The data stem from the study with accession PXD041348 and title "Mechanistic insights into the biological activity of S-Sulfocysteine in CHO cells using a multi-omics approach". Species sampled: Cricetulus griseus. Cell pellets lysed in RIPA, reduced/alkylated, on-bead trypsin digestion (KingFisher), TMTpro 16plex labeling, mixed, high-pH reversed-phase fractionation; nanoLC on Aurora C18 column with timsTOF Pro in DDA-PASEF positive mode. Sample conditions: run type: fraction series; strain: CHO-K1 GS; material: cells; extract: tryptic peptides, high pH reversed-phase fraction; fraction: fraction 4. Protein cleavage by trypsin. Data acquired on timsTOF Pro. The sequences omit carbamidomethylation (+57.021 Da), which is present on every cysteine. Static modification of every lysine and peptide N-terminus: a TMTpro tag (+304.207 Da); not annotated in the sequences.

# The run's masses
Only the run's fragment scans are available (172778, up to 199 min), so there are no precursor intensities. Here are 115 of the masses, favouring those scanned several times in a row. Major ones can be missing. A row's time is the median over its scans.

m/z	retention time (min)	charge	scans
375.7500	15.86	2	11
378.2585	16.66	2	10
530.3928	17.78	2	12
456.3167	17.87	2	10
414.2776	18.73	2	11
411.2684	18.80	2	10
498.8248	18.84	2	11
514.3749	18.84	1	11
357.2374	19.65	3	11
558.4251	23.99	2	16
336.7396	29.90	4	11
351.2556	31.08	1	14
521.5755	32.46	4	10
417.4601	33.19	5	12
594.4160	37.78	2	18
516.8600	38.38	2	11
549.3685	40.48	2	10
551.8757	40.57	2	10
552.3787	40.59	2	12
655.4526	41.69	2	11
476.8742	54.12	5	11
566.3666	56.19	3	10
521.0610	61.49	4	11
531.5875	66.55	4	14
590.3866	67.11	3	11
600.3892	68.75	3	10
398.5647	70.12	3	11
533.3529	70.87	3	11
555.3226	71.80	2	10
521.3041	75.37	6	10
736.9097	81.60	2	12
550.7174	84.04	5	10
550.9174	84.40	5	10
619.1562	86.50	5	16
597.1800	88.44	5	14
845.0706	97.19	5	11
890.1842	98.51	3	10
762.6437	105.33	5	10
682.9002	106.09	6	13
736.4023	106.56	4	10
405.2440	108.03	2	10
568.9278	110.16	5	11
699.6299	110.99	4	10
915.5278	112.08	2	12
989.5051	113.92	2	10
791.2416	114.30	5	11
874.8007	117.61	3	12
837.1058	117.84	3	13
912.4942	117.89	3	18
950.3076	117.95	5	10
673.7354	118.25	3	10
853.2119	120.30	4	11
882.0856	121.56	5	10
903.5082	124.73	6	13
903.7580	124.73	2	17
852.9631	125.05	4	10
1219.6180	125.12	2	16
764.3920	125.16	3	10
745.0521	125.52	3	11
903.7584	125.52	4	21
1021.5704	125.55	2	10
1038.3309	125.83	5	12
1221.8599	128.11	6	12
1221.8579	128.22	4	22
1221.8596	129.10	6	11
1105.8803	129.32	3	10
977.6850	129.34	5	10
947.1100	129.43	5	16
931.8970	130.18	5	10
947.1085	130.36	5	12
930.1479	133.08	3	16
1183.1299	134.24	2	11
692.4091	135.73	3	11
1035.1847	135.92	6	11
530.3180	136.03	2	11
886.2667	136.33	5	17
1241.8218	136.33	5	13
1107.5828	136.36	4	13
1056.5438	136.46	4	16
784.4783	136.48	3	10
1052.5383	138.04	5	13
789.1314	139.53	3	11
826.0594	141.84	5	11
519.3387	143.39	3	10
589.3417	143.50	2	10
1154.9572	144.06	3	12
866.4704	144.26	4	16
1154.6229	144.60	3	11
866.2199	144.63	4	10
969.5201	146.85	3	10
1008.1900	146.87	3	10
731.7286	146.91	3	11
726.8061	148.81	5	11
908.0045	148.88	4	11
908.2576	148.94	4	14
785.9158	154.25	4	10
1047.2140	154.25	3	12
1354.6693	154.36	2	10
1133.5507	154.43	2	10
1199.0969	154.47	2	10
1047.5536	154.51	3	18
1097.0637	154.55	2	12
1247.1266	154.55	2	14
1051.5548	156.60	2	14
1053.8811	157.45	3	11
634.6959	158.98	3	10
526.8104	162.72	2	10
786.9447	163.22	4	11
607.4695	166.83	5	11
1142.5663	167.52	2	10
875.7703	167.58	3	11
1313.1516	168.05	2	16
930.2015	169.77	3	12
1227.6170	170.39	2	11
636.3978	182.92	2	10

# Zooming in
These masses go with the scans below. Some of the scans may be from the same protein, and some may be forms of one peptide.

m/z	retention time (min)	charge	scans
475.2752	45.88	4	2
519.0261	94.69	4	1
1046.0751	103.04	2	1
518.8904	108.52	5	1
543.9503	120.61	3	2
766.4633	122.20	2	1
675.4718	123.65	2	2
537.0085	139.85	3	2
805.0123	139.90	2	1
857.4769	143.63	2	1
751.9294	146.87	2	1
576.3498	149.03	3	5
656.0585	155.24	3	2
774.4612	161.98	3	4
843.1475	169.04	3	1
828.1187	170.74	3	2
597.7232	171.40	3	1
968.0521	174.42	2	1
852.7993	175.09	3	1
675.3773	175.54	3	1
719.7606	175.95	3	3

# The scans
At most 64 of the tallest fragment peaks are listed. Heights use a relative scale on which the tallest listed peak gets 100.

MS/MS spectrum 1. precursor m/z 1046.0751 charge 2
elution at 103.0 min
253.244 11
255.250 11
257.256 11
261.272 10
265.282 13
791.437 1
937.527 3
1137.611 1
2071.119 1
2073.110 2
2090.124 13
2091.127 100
Interpreted peaks:
- y6, 937.527
- b4, 791.437
- b7-NH3, 1137.611
- p, 2091.127
Proposed sequence: NCLVYSIPTNSSK, tentative
Source protein: Centromere/kinetochore protein zw10 homolog (Zw10, G3ILM5), if the peptide is right

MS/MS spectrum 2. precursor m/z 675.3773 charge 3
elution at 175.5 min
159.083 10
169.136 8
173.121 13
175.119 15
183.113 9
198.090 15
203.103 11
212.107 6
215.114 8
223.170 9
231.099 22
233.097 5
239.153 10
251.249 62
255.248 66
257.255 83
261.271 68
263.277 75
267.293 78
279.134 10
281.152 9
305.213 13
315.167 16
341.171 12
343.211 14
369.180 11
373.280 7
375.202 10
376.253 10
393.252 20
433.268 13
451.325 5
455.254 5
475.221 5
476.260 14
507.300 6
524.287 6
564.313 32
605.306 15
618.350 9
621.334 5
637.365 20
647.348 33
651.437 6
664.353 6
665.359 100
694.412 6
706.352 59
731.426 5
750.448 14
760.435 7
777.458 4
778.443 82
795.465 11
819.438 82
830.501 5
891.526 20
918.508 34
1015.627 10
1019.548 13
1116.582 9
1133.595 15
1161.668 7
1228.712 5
Interpreted peaks:
- y1, 175.119
- y4, 476.260
- y5, 605.306
- y6, 706.352
- y7, 819.438
- y8, 918.508
- y9, 1019.548
- y10, 1133.595
- b1, 376.253
- b3, 564.313
- b4, 665.359
- b5, 778.443
- b6, 891.526
- y2-NH3, 215.114
- y10-NH3, 1116.582
- b4-H2O, 647.348
- b5-H2O, 760.435
- a4, 637.365
- a5, 750.448
- int TE-CO, 203.103
- int TE, 231.099
- int NTV, 315.167
- int ITEM, 475.221
- cleaved tag, 305.213
Proposed sequence: AMGTLLNTVITEMIGR, firm
Source protein: Centromere/kinetochore protein zw10 homolog (Zw10, G3ILM5)

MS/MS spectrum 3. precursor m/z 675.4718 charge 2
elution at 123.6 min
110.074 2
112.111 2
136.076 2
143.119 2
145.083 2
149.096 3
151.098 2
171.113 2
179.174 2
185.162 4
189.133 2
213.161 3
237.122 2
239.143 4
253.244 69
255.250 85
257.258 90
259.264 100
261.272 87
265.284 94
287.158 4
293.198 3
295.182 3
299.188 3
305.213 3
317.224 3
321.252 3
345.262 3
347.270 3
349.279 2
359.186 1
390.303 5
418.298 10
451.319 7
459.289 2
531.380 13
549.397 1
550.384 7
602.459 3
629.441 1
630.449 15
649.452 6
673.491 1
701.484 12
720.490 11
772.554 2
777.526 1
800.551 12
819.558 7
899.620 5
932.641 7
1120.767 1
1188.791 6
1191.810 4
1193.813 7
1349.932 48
Interpreted peaks:
- y1, 451.319
- y2, 550.384
- y3, 649.452
- y4, 720.490
- y5, 819.558
- y6, 932.641
- b1, 418.298
- b2, 531.380
- b3, 630.449
- b4, 701.484
- b5, 800.551
- b6, 899.620
- a1, 390.303
- a3, 602.459
- a4, 673.491
- a5, 772.554
- p, 1349.932
- cleaved tag, 305.213
Proposed sequence: ILVAVVK, firm
Source protein: 26S proteasome non-ATPase regulatory subunit 12 (Psmd12, G3HCS4)

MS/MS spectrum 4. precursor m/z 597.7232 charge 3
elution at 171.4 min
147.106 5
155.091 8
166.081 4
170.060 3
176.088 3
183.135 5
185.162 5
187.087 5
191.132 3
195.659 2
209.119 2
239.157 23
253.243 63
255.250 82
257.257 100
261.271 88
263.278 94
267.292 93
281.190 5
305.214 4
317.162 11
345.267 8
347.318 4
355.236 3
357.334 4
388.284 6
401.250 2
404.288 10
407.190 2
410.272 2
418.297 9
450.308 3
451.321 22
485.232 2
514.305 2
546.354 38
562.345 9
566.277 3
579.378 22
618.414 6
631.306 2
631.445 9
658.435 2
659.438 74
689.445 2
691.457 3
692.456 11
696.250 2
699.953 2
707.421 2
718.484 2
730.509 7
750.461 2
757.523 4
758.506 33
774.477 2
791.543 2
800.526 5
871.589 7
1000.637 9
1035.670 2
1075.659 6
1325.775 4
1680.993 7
Interpreted peaks:
- y1, 451.321
- y2, 579.378
- y3, 692.456
- b1, 418.297
- b2, 546.354
- b3, 659.438
- b4, 758.506
- b5, 871.589
- b6, 1000.637
- y2-NH3, 562.345
- a3, 631.445
- a4, 730.509
- cleaved tag, 305.214
Proposed sequence: IQLVLEVLQK, firm
Source protein: Centromere/kinetochore protein zw10 homolog (Zw10, G3ILM5)

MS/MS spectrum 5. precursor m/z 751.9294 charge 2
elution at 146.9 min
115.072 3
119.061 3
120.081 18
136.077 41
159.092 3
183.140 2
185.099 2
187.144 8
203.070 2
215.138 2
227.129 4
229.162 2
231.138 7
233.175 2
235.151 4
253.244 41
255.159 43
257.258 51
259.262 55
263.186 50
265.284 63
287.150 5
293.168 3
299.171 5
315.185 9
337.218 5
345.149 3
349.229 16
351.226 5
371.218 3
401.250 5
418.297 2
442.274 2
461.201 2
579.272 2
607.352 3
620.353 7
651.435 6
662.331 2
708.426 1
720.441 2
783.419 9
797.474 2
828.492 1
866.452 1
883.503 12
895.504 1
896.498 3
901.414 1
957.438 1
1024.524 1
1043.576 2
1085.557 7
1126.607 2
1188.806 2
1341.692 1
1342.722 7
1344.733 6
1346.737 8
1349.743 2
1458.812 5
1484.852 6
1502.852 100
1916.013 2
Interpreted peaks:
- y5, 607.352
- y6, 720.441
- y7, 883.503
- y9, 1085.557
- b1, 418.297
- b3, 620.353
- b4, 783.419
- b5, 896.498
- b6, 1043.576
- y4-H2O, 442.274
- b7-H2O, 1126.607
- p, 1502.852
- Imm-F, 120.081
- Imm-Y, 136.077
Proposed sequence: LSDYLFTIAR, firm
Source protein: Corrinoid adenosyltransferase MMAB (Mmab, G3HI80)

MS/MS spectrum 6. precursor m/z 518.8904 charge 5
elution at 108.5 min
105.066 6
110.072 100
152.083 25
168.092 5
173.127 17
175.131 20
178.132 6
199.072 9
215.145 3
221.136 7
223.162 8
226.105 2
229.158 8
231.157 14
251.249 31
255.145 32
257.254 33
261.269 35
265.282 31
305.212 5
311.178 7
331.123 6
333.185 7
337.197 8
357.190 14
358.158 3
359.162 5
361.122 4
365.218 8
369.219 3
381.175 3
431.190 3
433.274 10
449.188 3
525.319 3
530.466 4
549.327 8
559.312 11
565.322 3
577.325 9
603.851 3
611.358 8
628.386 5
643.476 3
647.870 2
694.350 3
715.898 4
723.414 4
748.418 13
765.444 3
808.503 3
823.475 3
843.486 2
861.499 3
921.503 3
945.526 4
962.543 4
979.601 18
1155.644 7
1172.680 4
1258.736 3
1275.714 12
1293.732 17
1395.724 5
Interpreted peaks:
- y5, 628.386
- y6, 765.444
- y10 2+, 603.851
- y11, 1293.732
- y12 2+, 715.898
- b1, 433.274
- b3, 577.325
- y2-NH3, 255.145
- y5-NH3, 611.358
- y6-NH3, 748.418
- y7-NH3, 861.499
- y8-NH3, 962.543
- y11-H2O, 1275.714
- b3-H2O, 559.312
- a3, 549.327
- int IED, 358.158
- Imm-H, 110.072
- cleaved tag, 305.212
Proposed sequence: QGSIEDLLHSQVTLHSIRPR, good
Source protein: Riboflavin transporter (Slc52a3, G3I8Z6)

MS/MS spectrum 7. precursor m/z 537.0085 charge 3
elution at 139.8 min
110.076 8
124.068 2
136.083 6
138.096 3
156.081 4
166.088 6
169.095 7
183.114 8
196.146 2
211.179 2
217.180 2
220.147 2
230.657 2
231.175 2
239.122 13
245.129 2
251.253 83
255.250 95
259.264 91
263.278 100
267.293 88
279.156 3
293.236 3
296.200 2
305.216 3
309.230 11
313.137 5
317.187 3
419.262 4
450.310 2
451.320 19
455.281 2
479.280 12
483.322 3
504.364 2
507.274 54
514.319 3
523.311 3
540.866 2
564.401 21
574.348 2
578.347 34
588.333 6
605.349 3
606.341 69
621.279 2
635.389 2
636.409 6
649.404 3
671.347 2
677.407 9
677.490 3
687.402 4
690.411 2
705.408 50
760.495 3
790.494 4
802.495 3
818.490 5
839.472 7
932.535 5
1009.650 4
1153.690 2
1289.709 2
Interpreted peaks:
- y1, 451.320
- y2, 564.401
- y3, 677.490
- b2, 507.274
- b3, 606.341
- b4, 705.408
- b5, 818.490
- b6, 932.535
- b3-H2O, 588.333
- b4-H2O, 687.402
- a2, 479.280
- a3, 578.347
- a5, 790.494
- cleaved tag, 305.216
Proposed sequence: DSVVLNLLK, firm
Source protein: Centromere/kinetochore protein zw10 homolog (Zw10, G3ILM5)

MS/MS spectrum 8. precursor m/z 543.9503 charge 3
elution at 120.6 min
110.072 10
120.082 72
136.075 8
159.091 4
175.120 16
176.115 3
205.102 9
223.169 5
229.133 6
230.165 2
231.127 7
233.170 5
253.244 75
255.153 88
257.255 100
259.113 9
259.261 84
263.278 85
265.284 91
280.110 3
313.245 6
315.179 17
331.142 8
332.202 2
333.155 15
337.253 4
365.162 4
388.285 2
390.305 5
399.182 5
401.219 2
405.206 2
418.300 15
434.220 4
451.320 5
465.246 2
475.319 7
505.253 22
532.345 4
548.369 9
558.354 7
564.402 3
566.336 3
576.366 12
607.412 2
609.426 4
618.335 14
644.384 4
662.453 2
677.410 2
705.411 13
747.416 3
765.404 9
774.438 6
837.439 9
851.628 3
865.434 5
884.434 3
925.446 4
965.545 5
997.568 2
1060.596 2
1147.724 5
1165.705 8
Interpreted peaks:
- y1, 175.120
- y3, 434.220
- y4, 505.253
- y5, 618.335
- y6, 765.404
- y7, 925.446
- b1, 418.300
- b2, 475.319
- b3, 576.366
- b4, 705.411
- b5, 865.434
- b3-H2O, 558.354
- a1, 390.305
- a3, 548.369
- a4, 677.410
- a5, 837.439
- int AQM, 331.142
- Imm-F, 120.082
Proposed sequence: LGTECFLAQMR, firm
Source protein: Centromere/kinetochore protein zw10 homolog (Zw10, G3ILM5)

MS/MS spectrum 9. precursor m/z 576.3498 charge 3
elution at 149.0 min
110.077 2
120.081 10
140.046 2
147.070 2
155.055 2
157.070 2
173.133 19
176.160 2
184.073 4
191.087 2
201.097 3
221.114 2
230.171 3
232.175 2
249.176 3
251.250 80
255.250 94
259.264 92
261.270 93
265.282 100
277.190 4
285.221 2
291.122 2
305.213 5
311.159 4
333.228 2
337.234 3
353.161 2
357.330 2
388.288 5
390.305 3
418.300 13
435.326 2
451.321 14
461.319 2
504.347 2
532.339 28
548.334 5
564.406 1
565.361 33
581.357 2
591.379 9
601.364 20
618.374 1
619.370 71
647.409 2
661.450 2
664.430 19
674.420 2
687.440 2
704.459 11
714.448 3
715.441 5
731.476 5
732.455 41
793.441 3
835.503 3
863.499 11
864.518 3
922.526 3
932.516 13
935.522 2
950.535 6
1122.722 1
Interpreted peaks:
- y1, 451.321
- y2, 565.361
- y3, 664.430
- b1, 418.300
- b2, 532.339
- b3, 619.370
- b4, 732.455
- b5, 863.499
- b6, 950.535
- y2-NH3, 548.334
- y3-NH3, 647.409
- b3-H2O, 601.364
- b4-H2O, 714.448
- b4-NH3, 715.441
- b6-H2O, 932.516
- a1, 390.305
- a2, 504.347
- a3, 591.379
- a4, 704.459
- a5, 835.503
- cleaved tag, 305.213
Proposed sequence: LNSLMSLVNK, firm
Source protein: 26S proteasome non-ATPase regulatory subunit 12 (Psmd12, G3HCS4)

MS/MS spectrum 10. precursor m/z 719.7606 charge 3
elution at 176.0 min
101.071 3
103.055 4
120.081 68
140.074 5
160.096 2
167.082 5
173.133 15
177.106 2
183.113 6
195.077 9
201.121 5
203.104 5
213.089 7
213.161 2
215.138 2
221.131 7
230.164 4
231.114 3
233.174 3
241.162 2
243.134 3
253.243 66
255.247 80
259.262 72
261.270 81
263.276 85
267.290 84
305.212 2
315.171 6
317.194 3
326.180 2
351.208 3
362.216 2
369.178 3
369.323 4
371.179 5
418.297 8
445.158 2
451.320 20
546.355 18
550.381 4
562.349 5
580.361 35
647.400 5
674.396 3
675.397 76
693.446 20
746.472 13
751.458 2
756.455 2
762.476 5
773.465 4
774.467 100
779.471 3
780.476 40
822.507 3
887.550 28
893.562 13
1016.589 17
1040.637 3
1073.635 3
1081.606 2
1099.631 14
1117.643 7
Interpreted peaks:
- y1, 451.320
- y2, 580.361
- y3, 693.446
- y4, 780.476
- y5, 893.562
- y6, 1040.637
- b1, 418.297
- b2, 546.355
- b3, 675.397
- b4, 774.467
- b5, 887.550
- b6, 1016.589
- b7, 1117.643
- y2-H2O, 562.349
- b4-H2O, 756.455
- b7-H2O, 1099.631
- a3, 647.400
- a4, 746.472
- int LS-H2O, 183.113
- int LS, 201.121
- int VI, 213.161
- int IE-CO, 215.138
- int IE, 243.134
- Imm-Q, 101.071
- Imm-F, 120.081
- cleaved tag, 305.212
Proposed sequence: LQEVIETFLSLEK, firm
Source protein: 26S proteasome non-ATPase regulatory subunit 12 (Psmd12, G3HCS4)

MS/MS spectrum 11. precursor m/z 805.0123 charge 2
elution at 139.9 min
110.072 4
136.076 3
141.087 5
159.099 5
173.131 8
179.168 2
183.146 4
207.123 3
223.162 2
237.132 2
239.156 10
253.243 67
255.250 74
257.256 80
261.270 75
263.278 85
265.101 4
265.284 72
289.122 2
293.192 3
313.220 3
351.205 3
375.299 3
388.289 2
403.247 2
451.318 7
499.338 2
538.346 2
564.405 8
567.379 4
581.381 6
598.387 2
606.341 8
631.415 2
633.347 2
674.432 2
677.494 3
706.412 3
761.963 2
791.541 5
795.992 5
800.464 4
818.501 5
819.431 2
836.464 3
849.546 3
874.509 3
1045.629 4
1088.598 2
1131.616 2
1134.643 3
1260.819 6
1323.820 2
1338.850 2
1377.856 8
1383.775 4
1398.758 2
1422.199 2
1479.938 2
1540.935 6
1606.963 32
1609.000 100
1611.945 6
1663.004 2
The same neutral mass as scan 7, in a different charge state and at about the same time. Shared peaks include scan 7's b3, b5, y1, y2 and y3.
Interpreted peaks:
- y1, 451.318
- y2, 564.405
- y3, 677.494
- y4, 791.541
- b3, 606.341
- b5, 818.501
- b7, 1045.629
- p-H2O 2+, 795.992
Proposed sequence: DSVVLNLLK, fair; IAESLNLLK, speculative
More than one sequence is compatible with the scan.
Source protein: Centromere/kinetochore protein zw10 homolog (Zw10, G3ILM5), if the peptide is right

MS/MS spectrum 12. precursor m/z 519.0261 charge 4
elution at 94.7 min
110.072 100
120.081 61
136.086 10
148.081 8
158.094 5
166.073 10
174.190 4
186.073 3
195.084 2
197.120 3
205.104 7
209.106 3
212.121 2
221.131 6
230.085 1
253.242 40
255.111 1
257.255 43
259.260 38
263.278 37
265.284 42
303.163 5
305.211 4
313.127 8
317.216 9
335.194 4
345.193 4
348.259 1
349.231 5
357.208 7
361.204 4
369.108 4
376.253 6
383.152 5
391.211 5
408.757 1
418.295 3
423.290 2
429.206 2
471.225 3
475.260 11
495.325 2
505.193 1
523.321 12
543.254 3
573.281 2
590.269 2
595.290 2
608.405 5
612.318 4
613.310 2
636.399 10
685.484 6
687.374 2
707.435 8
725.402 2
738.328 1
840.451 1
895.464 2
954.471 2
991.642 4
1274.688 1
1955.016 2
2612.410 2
Interpreted peaks:
- y4, 475.260
- y5, 612.318
- y6, 725.402
- y8, 954.471
- b1, 376.253
- b2, 523.321
- b3, 636.399
- b4, 707.435
- y1-NH3, 158.094
- y5-NH3, 595.290
- a1, 348.259
- a2, 495.325
- a3, 608.405
- Imm-H, 110.072
- Imm-F, 120.081
- cleaved tag, 305.211
Proposed sequence: AFIAHFQDNLHSVNR, firm
Source protein: Mediator of RNA polymerase II transcription subunit 27 (Med27, G3I9P4)

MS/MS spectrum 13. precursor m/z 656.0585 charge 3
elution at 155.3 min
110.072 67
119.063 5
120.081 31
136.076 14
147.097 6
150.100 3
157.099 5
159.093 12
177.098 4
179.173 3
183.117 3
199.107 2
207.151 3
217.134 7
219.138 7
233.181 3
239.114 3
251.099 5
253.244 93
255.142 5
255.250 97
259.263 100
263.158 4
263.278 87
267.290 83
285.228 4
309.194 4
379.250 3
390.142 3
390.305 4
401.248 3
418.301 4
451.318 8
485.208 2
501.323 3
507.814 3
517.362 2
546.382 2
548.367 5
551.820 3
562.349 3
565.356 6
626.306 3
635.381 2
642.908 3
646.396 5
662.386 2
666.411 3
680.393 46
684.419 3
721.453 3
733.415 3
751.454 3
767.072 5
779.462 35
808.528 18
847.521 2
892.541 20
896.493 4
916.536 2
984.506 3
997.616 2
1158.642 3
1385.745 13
Interpreted peaks:
- y1, 451.318
- y4, 808.528
- b1, 418.301
- b2, 565.356
- b3, 680.393
- b4, 779.462
- b5, 892.541
- b7, 1158.642
- y8-NH3 2+, 635.381
- b3-H2O, 662.386
- a1, 390.305
- Imm-H, 110.072
- Imm-F, 120.081
Proposed sequence: LFDVLHEPFLK, firm
Source protein: DNA excision repair protein ERCC-1 (ERCC1, Q9QYP5)

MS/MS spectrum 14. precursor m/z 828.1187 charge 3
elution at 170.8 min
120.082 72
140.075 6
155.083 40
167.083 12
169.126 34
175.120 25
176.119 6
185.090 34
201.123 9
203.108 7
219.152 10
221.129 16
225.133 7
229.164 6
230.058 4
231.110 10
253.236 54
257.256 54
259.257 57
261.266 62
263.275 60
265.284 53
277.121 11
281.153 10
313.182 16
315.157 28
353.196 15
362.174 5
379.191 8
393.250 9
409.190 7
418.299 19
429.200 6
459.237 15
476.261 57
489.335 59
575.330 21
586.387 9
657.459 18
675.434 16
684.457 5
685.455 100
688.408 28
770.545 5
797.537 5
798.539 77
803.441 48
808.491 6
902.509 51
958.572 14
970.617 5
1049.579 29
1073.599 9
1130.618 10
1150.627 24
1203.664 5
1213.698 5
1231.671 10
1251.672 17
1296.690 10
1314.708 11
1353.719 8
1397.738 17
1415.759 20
Interpreted peaks:
- y1, 175.120
- y4, 476.261
- y5, 575.330
- y6, 688.408
- y7, 803.441
- y8, 902.509
- y9, 1049.579
- y10, 1150.627
- y11, 1251.672
- b1, 418.299
- b2, 489.335
- b3, 586.387
- b4, 685.455
- b5, 798.539
- b6, 958.572
- b7, 1073.599
- b8, 1130.618
- b9, 1231.671
- y4-NH3, 459.237
- b10-H2O, 1314.708
- b11-H2O, 1415.759
- a4, 657.459
- a5, 770.545
- int PG, 155.083
- int FVD, 362.174
- Imm-F, 120.082
Proposed sequence: LAPVLCDGTTTFVDLVPGFR, firm
Source protein: Centromere/kinetochore protein zw10 homolog (Zw10, G3ILM5)

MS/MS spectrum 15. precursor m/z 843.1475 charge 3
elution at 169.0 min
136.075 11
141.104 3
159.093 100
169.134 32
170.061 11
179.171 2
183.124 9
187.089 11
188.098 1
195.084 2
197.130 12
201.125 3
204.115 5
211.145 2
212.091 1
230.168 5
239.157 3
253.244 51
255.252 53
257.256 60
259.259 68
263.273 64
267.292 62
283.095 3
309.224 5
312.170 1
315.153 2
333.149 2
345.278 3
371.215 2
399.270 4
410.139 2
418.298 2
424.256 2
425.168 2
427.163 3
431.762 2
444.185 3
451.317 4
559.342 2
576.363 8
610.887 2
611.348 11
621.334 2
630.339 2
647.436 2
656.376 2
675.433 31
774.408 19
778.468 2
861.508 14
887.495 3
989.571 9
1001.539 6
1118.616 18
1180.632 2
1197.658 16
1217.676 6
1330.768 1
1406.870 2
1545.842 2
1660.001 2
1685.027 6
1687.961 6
Interpreted peaks:
- y1, 451.317
- y2, 611.348
- y3, 774.408
- y4, 887.495
- y5, 1001.539
- y7, 1197.658
- b1, 418.298
- b3, 576.363
- b4, 675.433
- b5, 861.508
- b6, 989.571
- b7, 1118.616
- b8, 1217.676
- b9, 1330.768
- y7-NH3, 1180.632
- a4, 647.436
- int LPVN, 424.256
- int WQE, 444.185
- Imm-Y, 136.075
- Imm-W, 159.093
Proposed sequence: LGTVWQEVLPVNIYCK, firm
Source protein: Centromere/kinetochore protein zw10 homolog (Zw10, G3ILM5)

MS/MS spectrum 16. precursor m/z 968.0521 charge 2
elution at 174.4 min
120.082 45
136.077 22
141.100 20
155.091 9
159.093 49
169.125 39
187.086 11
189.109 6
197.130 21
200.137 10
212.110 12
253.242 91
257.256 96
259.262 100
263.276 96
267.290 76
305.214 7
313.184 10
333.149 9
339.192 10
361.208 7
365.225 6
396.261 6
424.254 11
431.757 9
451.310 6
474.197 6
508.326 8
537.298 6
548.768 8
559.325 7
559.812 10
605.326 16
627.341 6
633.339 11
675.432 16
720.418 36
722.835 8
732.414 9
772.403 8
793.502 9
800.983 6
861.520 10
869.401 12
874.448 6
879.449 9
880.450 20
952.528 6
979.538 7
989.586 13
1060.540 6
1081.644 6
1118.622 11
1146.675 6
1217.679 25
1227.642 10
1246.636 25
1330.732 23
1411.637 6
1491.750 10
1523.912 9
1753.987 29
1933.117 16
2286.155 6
Compared with scan 15, the neutral mass is about 592.33 Da lighter. Shared peaks include scan 15's b4, b5, b6, b7 and b8. Shifted by that mass: that scan's y7 to 605.326 (y5 here).
Interpreted peaks:
- y5, 605.326
- b4, 675.432
- b5, 861.520
- b6, 989.586
- b7, 1118.622
- b8, 1217.679
- b13, 1753.987
- Imm-Y, 136.077
- Imm-W, 159.093
- cleaved tag, 305.214
Proposed sequence: LGTVWQEVLPVNIY, fair
Source protein: Centromere/kinetochore protein zw10 homolog (Zw10, G3ILM5), if the peptide is right

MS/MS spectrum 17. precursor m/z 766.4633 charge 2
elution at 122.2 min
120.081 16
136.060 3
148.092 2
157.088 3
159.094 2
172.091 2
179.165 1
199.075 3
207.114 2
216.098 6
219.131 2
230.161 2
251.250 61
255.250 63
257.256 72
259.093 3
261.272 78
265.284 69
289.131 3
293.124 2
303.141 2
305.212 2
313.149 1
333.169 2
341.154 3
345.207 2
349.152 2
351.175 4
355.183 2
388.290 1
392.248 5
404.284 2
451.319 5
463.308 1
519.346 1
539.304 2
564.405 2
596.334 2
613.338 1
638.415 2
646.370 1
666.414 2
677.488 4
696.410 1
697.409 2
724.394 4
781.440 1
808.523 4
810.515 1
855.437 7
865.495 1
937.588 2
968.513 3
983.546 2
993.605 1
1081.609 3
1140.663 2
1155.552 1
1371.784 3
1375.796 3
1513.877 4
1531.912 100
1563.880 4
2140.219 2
Interpreted peaks:
- y1, 451.319
- y2, 564.405
- y3, 677.488
- y4, 808.523
- y6, 993.605
- y7, 1140.663
- b1, 392.248
- b3, 596.334
- b4, 724.394
- b5, 855.437
- b6, 968.513
- b7, 1081.609
- p, 1531.912
- Imm-F, 120.081
- cleaved tag, 305.212
Proposed sequence: SFGQMLLK, good
Source protein: Centromere/kinetochore protein zw10 homolog (Zw10, G3ILM5)

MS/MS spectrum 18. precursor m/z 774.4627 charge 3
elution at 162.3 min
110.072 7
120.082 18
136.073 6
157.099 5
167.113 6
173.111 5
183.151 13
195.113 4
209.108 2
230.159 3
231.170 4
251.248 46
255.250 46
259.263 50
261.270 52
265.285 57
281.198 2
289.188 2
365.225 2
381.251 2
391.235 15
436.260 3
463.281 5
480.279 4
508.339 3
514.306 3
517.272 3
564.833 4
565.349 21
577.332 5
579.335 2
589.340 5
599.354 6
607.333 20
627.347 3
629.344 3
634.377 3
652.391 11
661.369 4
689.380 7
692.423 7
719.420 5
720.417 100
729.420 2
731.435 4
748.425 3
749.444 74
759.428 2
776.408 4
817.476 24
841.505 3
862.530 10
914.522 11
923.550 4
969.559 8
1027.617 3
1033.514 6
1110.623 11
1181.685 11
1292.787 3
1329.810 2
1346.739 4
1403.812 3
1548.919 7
Interpreted peaks:
- y2, 508.339
- y4, 652.391
- y5, 749.444
- y6, 862.530
- b3, 607.333
- b4, 720.417
- b5, 817.476
- b6, 914.522
- y4-H2O, 634.377
- y5-H2O, 731.435
- b9-H2O, 1181.685
- a3, 579.335
- a4, 692.423
- int PPLTA, 480.279
- int PPLTAF, 627.347
- Imm-F, 120.082
Proposed sequence: SSQLPPLTAFILPSGGK, firm
Source protein: Corrinoid adenosyltransferase MMAB (Mmab, G3HI80)

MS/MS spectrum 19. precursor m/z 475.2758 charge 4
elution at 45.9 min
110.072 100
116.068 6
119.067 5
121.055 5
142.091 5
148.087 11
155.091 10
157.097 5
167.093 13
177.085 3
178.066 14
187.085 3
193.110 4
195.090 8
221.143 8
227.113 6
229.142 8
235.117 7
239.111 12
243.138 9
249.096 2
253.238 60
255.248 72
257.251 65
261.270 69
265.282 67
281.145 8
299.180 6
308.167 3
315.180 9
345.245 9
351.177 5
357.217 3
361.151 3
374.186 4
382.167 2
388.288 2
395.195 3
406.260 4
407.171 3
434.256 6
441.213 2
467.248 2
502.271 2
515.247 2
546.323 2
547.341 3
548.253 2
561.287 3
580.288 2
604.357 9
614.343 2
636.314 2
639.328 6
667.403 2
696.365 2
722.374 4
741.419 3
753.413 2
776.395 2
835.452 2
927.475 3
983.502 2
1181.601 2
Interpreted peaks: no assignments
Proposed sequence: no peptide assigned

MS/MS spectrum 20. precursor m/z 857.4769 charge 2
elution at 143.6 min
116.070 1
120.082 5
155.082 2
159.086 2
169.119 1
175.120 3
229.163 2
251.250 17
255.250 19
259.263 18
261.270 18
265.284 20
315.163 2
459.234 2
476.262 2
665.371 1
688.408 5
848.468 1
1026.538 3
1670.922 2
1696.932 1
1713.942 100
Compared with scan 14, the neutral mass is about 768.40 Da lighter. Recurring here: that scan's y1, y4 and y6.
Interpreted peaks:
- y1, 175.120
- y4, 476.262
- y6, 688.408
- b4, 665.371
- b7, 1026.538
- y4-NH3, 459.234
- p-H2O 2+, 848.468
- p, 1713.942
- Imm-F, 120.082
Proposed sequence: GTTTFVDLVPGFR, good
Source protein: Centromere/kinetochore protein zw10 homolog (Zw10, G3ILM5)

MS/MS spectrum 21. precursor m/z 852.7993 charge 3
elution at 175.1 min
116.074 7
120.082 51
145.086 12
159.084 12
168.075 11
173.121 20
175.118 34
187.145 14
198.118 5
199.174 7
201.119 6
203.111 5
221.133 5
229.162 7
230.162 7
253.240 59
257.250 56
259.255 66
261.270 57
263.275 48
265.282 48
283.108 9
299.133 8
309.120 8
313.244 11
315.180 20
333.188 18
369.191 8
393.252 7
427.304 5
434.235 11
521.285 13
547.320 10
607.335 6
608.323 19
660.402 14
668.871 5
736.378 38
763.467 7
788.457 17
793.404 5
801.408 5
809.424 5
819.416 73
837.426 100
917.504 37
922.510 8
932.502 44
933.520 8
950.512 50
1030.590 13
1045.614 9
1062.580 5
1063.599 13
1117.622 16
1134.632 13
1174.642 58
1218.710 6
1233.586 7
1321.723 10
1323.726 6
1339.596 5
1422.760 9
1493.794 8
Interpreted peaks:
- y1, 175.118
- y3, 333.188
- y4, 434.235
- y5, 547.320
- y6, 660.402
- y7, 788.457
- y8, 917.504
- y9, 1030.590
- y10, 1117.622
- y11, 1174.642
- y13, 1422.760
- y14, 1493.794
- b2, 521.285
- b3, 608.323
- b4, 736.378
- b5, 837.426
- b6, 950.512
- b7, 1063.599
- b8, 1134.632
- y3-H2O, 315.180
- b5-H2O, 819.416
- b6-H2O, 932.502
- a6, 922.510
- Imm-F, 120.082
Proposed sequence: TDSQTLLATFGSLEQLLTASR, firm
Source protein: DNA excision repair protein ERCC-1 (ERCC1, Q9QYP5)

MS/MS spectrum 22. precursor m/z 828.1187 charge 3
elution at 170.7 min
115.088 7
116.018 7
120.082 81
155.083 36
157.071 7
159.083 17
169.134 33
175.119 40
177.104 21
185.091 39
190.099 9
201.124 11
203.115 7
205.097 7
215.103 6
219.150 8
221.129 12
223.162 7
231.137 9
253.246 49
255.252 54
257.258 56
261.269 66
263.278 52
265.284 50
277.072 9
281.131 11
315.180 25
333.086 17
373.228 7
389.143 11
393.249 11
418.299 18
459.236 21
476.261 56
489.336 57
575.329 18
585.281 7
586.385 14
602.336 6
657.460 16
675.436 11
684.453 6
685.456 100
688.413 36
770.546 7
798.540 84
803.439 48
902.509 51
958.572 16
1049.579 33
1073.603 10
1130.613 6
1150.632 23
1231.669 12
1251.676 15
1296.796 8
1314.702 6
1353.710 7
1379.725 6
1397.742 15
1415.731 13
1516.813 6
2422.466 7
The same precursor as scan 14 and at about the same time. Shared peaks include scan 14's y4, y5, y6, y7, y8, y9, y10 and y11.
Interpreted peaks:
- y1, 175.119
- y4, 476.261
- y5, 575.329
- y6, 688.413
- y7, 803.439
- y8, 902.509
- y9, 1049.579
- y10, 1150.632
- y11, 1251.676
- b1, 418.299
- b2, 489.336
- b3, 586.385
- b4, 685.456
- b5, 798.540
- b6, 958.572
- b7, 1073.603
- b8, 1130.613
- b9, 1231.669
- y4-NH3, 459.236
- b10-H2O, 1314.702
- a4, 657.460
- a5, 770.546
- int PG, 155.083
- int GF-CO, 177.104
- int GF, 205.097
- int VD, 215.103
- int CDG, 333.086
- Imm-F, 120.082
Proposed sequence: LAPVLCDGTTTFVDLVPGFR, firm
Source protein: Centromere/kinetochore protein zw10 homolog (Zw10, G3ILM5)

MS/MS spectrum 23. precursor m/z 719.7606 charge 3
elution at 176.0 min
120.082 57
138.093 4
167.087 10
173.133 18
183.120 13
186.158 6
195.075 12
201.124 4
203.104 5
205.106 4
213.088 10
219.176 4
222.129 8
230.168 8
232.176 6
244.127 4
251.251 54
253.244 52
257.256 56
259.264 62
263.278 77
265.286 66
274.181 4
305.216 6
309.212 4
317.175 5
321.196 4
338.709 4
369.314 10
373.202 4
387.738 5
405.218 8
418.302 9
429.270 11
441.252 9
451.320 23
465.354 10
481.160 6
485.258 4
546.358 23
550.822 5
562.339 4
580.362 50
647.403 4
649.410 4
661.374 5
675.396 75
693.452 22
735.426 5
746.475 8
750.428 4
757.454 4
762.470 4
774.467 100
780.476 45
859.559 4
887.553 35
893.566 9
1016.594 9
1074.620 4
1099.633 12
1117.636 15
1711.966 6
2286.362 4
Same precursor as scan 10 and at about the same time. The peaks in common include that scan's b5, b6, b7, y1, y2, y3, y4 and y5.
Interpreted peaks:
- y1, 451.320
- y2, 580.362
- y3, 693.452
- y4, 780.476
- y5, 893.566
- b1, 418.302
- b2, 546.358
- b3, 675.396
- b4, 774.467
- b5, 887.553
- b6, 1016.594
- b7, 1117.636
- y3-NH3 2+, 338.709
- y4-H2O, 762.470
- y7-H2O 2+, 562.339
- b4-NH3, 757.454
- b7-H2O, 1099.633
- a3, 647.403
- a4, 746.475
- a5, 859.559
- int LS, 201.124
- Imm-F, 120.082
- cleaved tag, 305.216
Proposed sequence: LQEVIETFLSLEK, firm
Source protein: 26S proteasome non-ATPase regulatory subunit 12 (Psmd12, G3HCS4)

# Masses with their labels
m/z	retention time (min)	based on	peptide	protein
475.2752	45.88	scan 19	no label	-
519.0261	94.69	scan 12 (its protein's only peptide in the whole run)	AFIAHFQDNLHSVNR	Med27 (rests on one peptide)
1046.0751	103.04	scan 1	NCLVYSIPTNSSK (uncertain)	Zw10, if the peptide is right
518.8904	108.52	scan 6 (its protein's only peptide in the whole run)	QGSIEDLLHSQVTLHSIRPR	Slc52a3 (rests on one peptide)
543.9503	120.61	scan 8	LGTECFLAQMR	Zw10
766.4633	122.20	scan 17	SFGQMLLK	Zw10
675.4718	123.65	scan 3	ILVAVVK	Psmd12
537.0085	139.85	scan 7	DSVVLNLLK	Zw10
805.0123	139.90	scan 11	DSVVLNLLK (uncertain)	Zw10, if the peptide is right
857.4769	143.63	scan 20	GTTTFVDLVPGFR	Zw10
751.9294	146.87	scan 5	LSDYLFTIAR	Mmab
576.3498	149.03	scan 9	LNSLMSLVNK	Psmd12
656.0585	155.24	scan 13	LFDVLHEPFLK	ERCC1
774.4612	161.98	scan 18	SSQLPPLTAFILPSGGK	Mmab
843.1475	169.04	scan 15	LGTVWQEVLPVNIYCK	Zw10
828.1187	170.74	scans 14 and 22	LAPVLCDGTTTFVDLVPGFR	Zw10
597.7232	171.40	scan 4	IQLVLEVLQK	Zw10
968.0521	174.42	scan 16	LGTVWQEVLPVNIY (uncertain)	Zw10, if the peptide is right
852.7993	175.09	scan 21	TDSQTLLATFGSLEQLLTASR	ERCC1
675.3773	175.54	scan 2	AMGTLLNTVITEMIGR	Zw10
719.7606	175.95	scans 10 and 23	LQEVIETFLSLEK	Psmd12

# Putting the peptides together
- Scans 2, 4, 7, 8, 14, 15, 17, 20 and 22: 8 peptides of Centromere/kinetochore protein zw10 homolog (Zw10, G3ILM5). These scans cover residues 102-110, 243-250, 296-305, 563-582, 584-594 and 636-667 of its 779 residues. Scans 1, 11 and 16 may belong here too.
- Scans 3, 9, 10 and 23: 3 peptides of 26S proteasome non-ATPase regulatory subunit 12 (Psmd12, G3HCS4). These scans cover residues 40-52, 66-72 and 432-441 of its 456 residues.
- Scans 5 and 18: 2 peptides of Corrinoid adenosyltransferase MMAB (Mmab, G3HI80). These scans cover residues 155-171 and 210-219 of its 237 residues.
- Scans 13 and 21: 2 peptides of DNA excision repair protein ERCC-1 (ERCC1, Q9QYP5). These scans cover residues 243-263 and 280-290 of its 293 residues.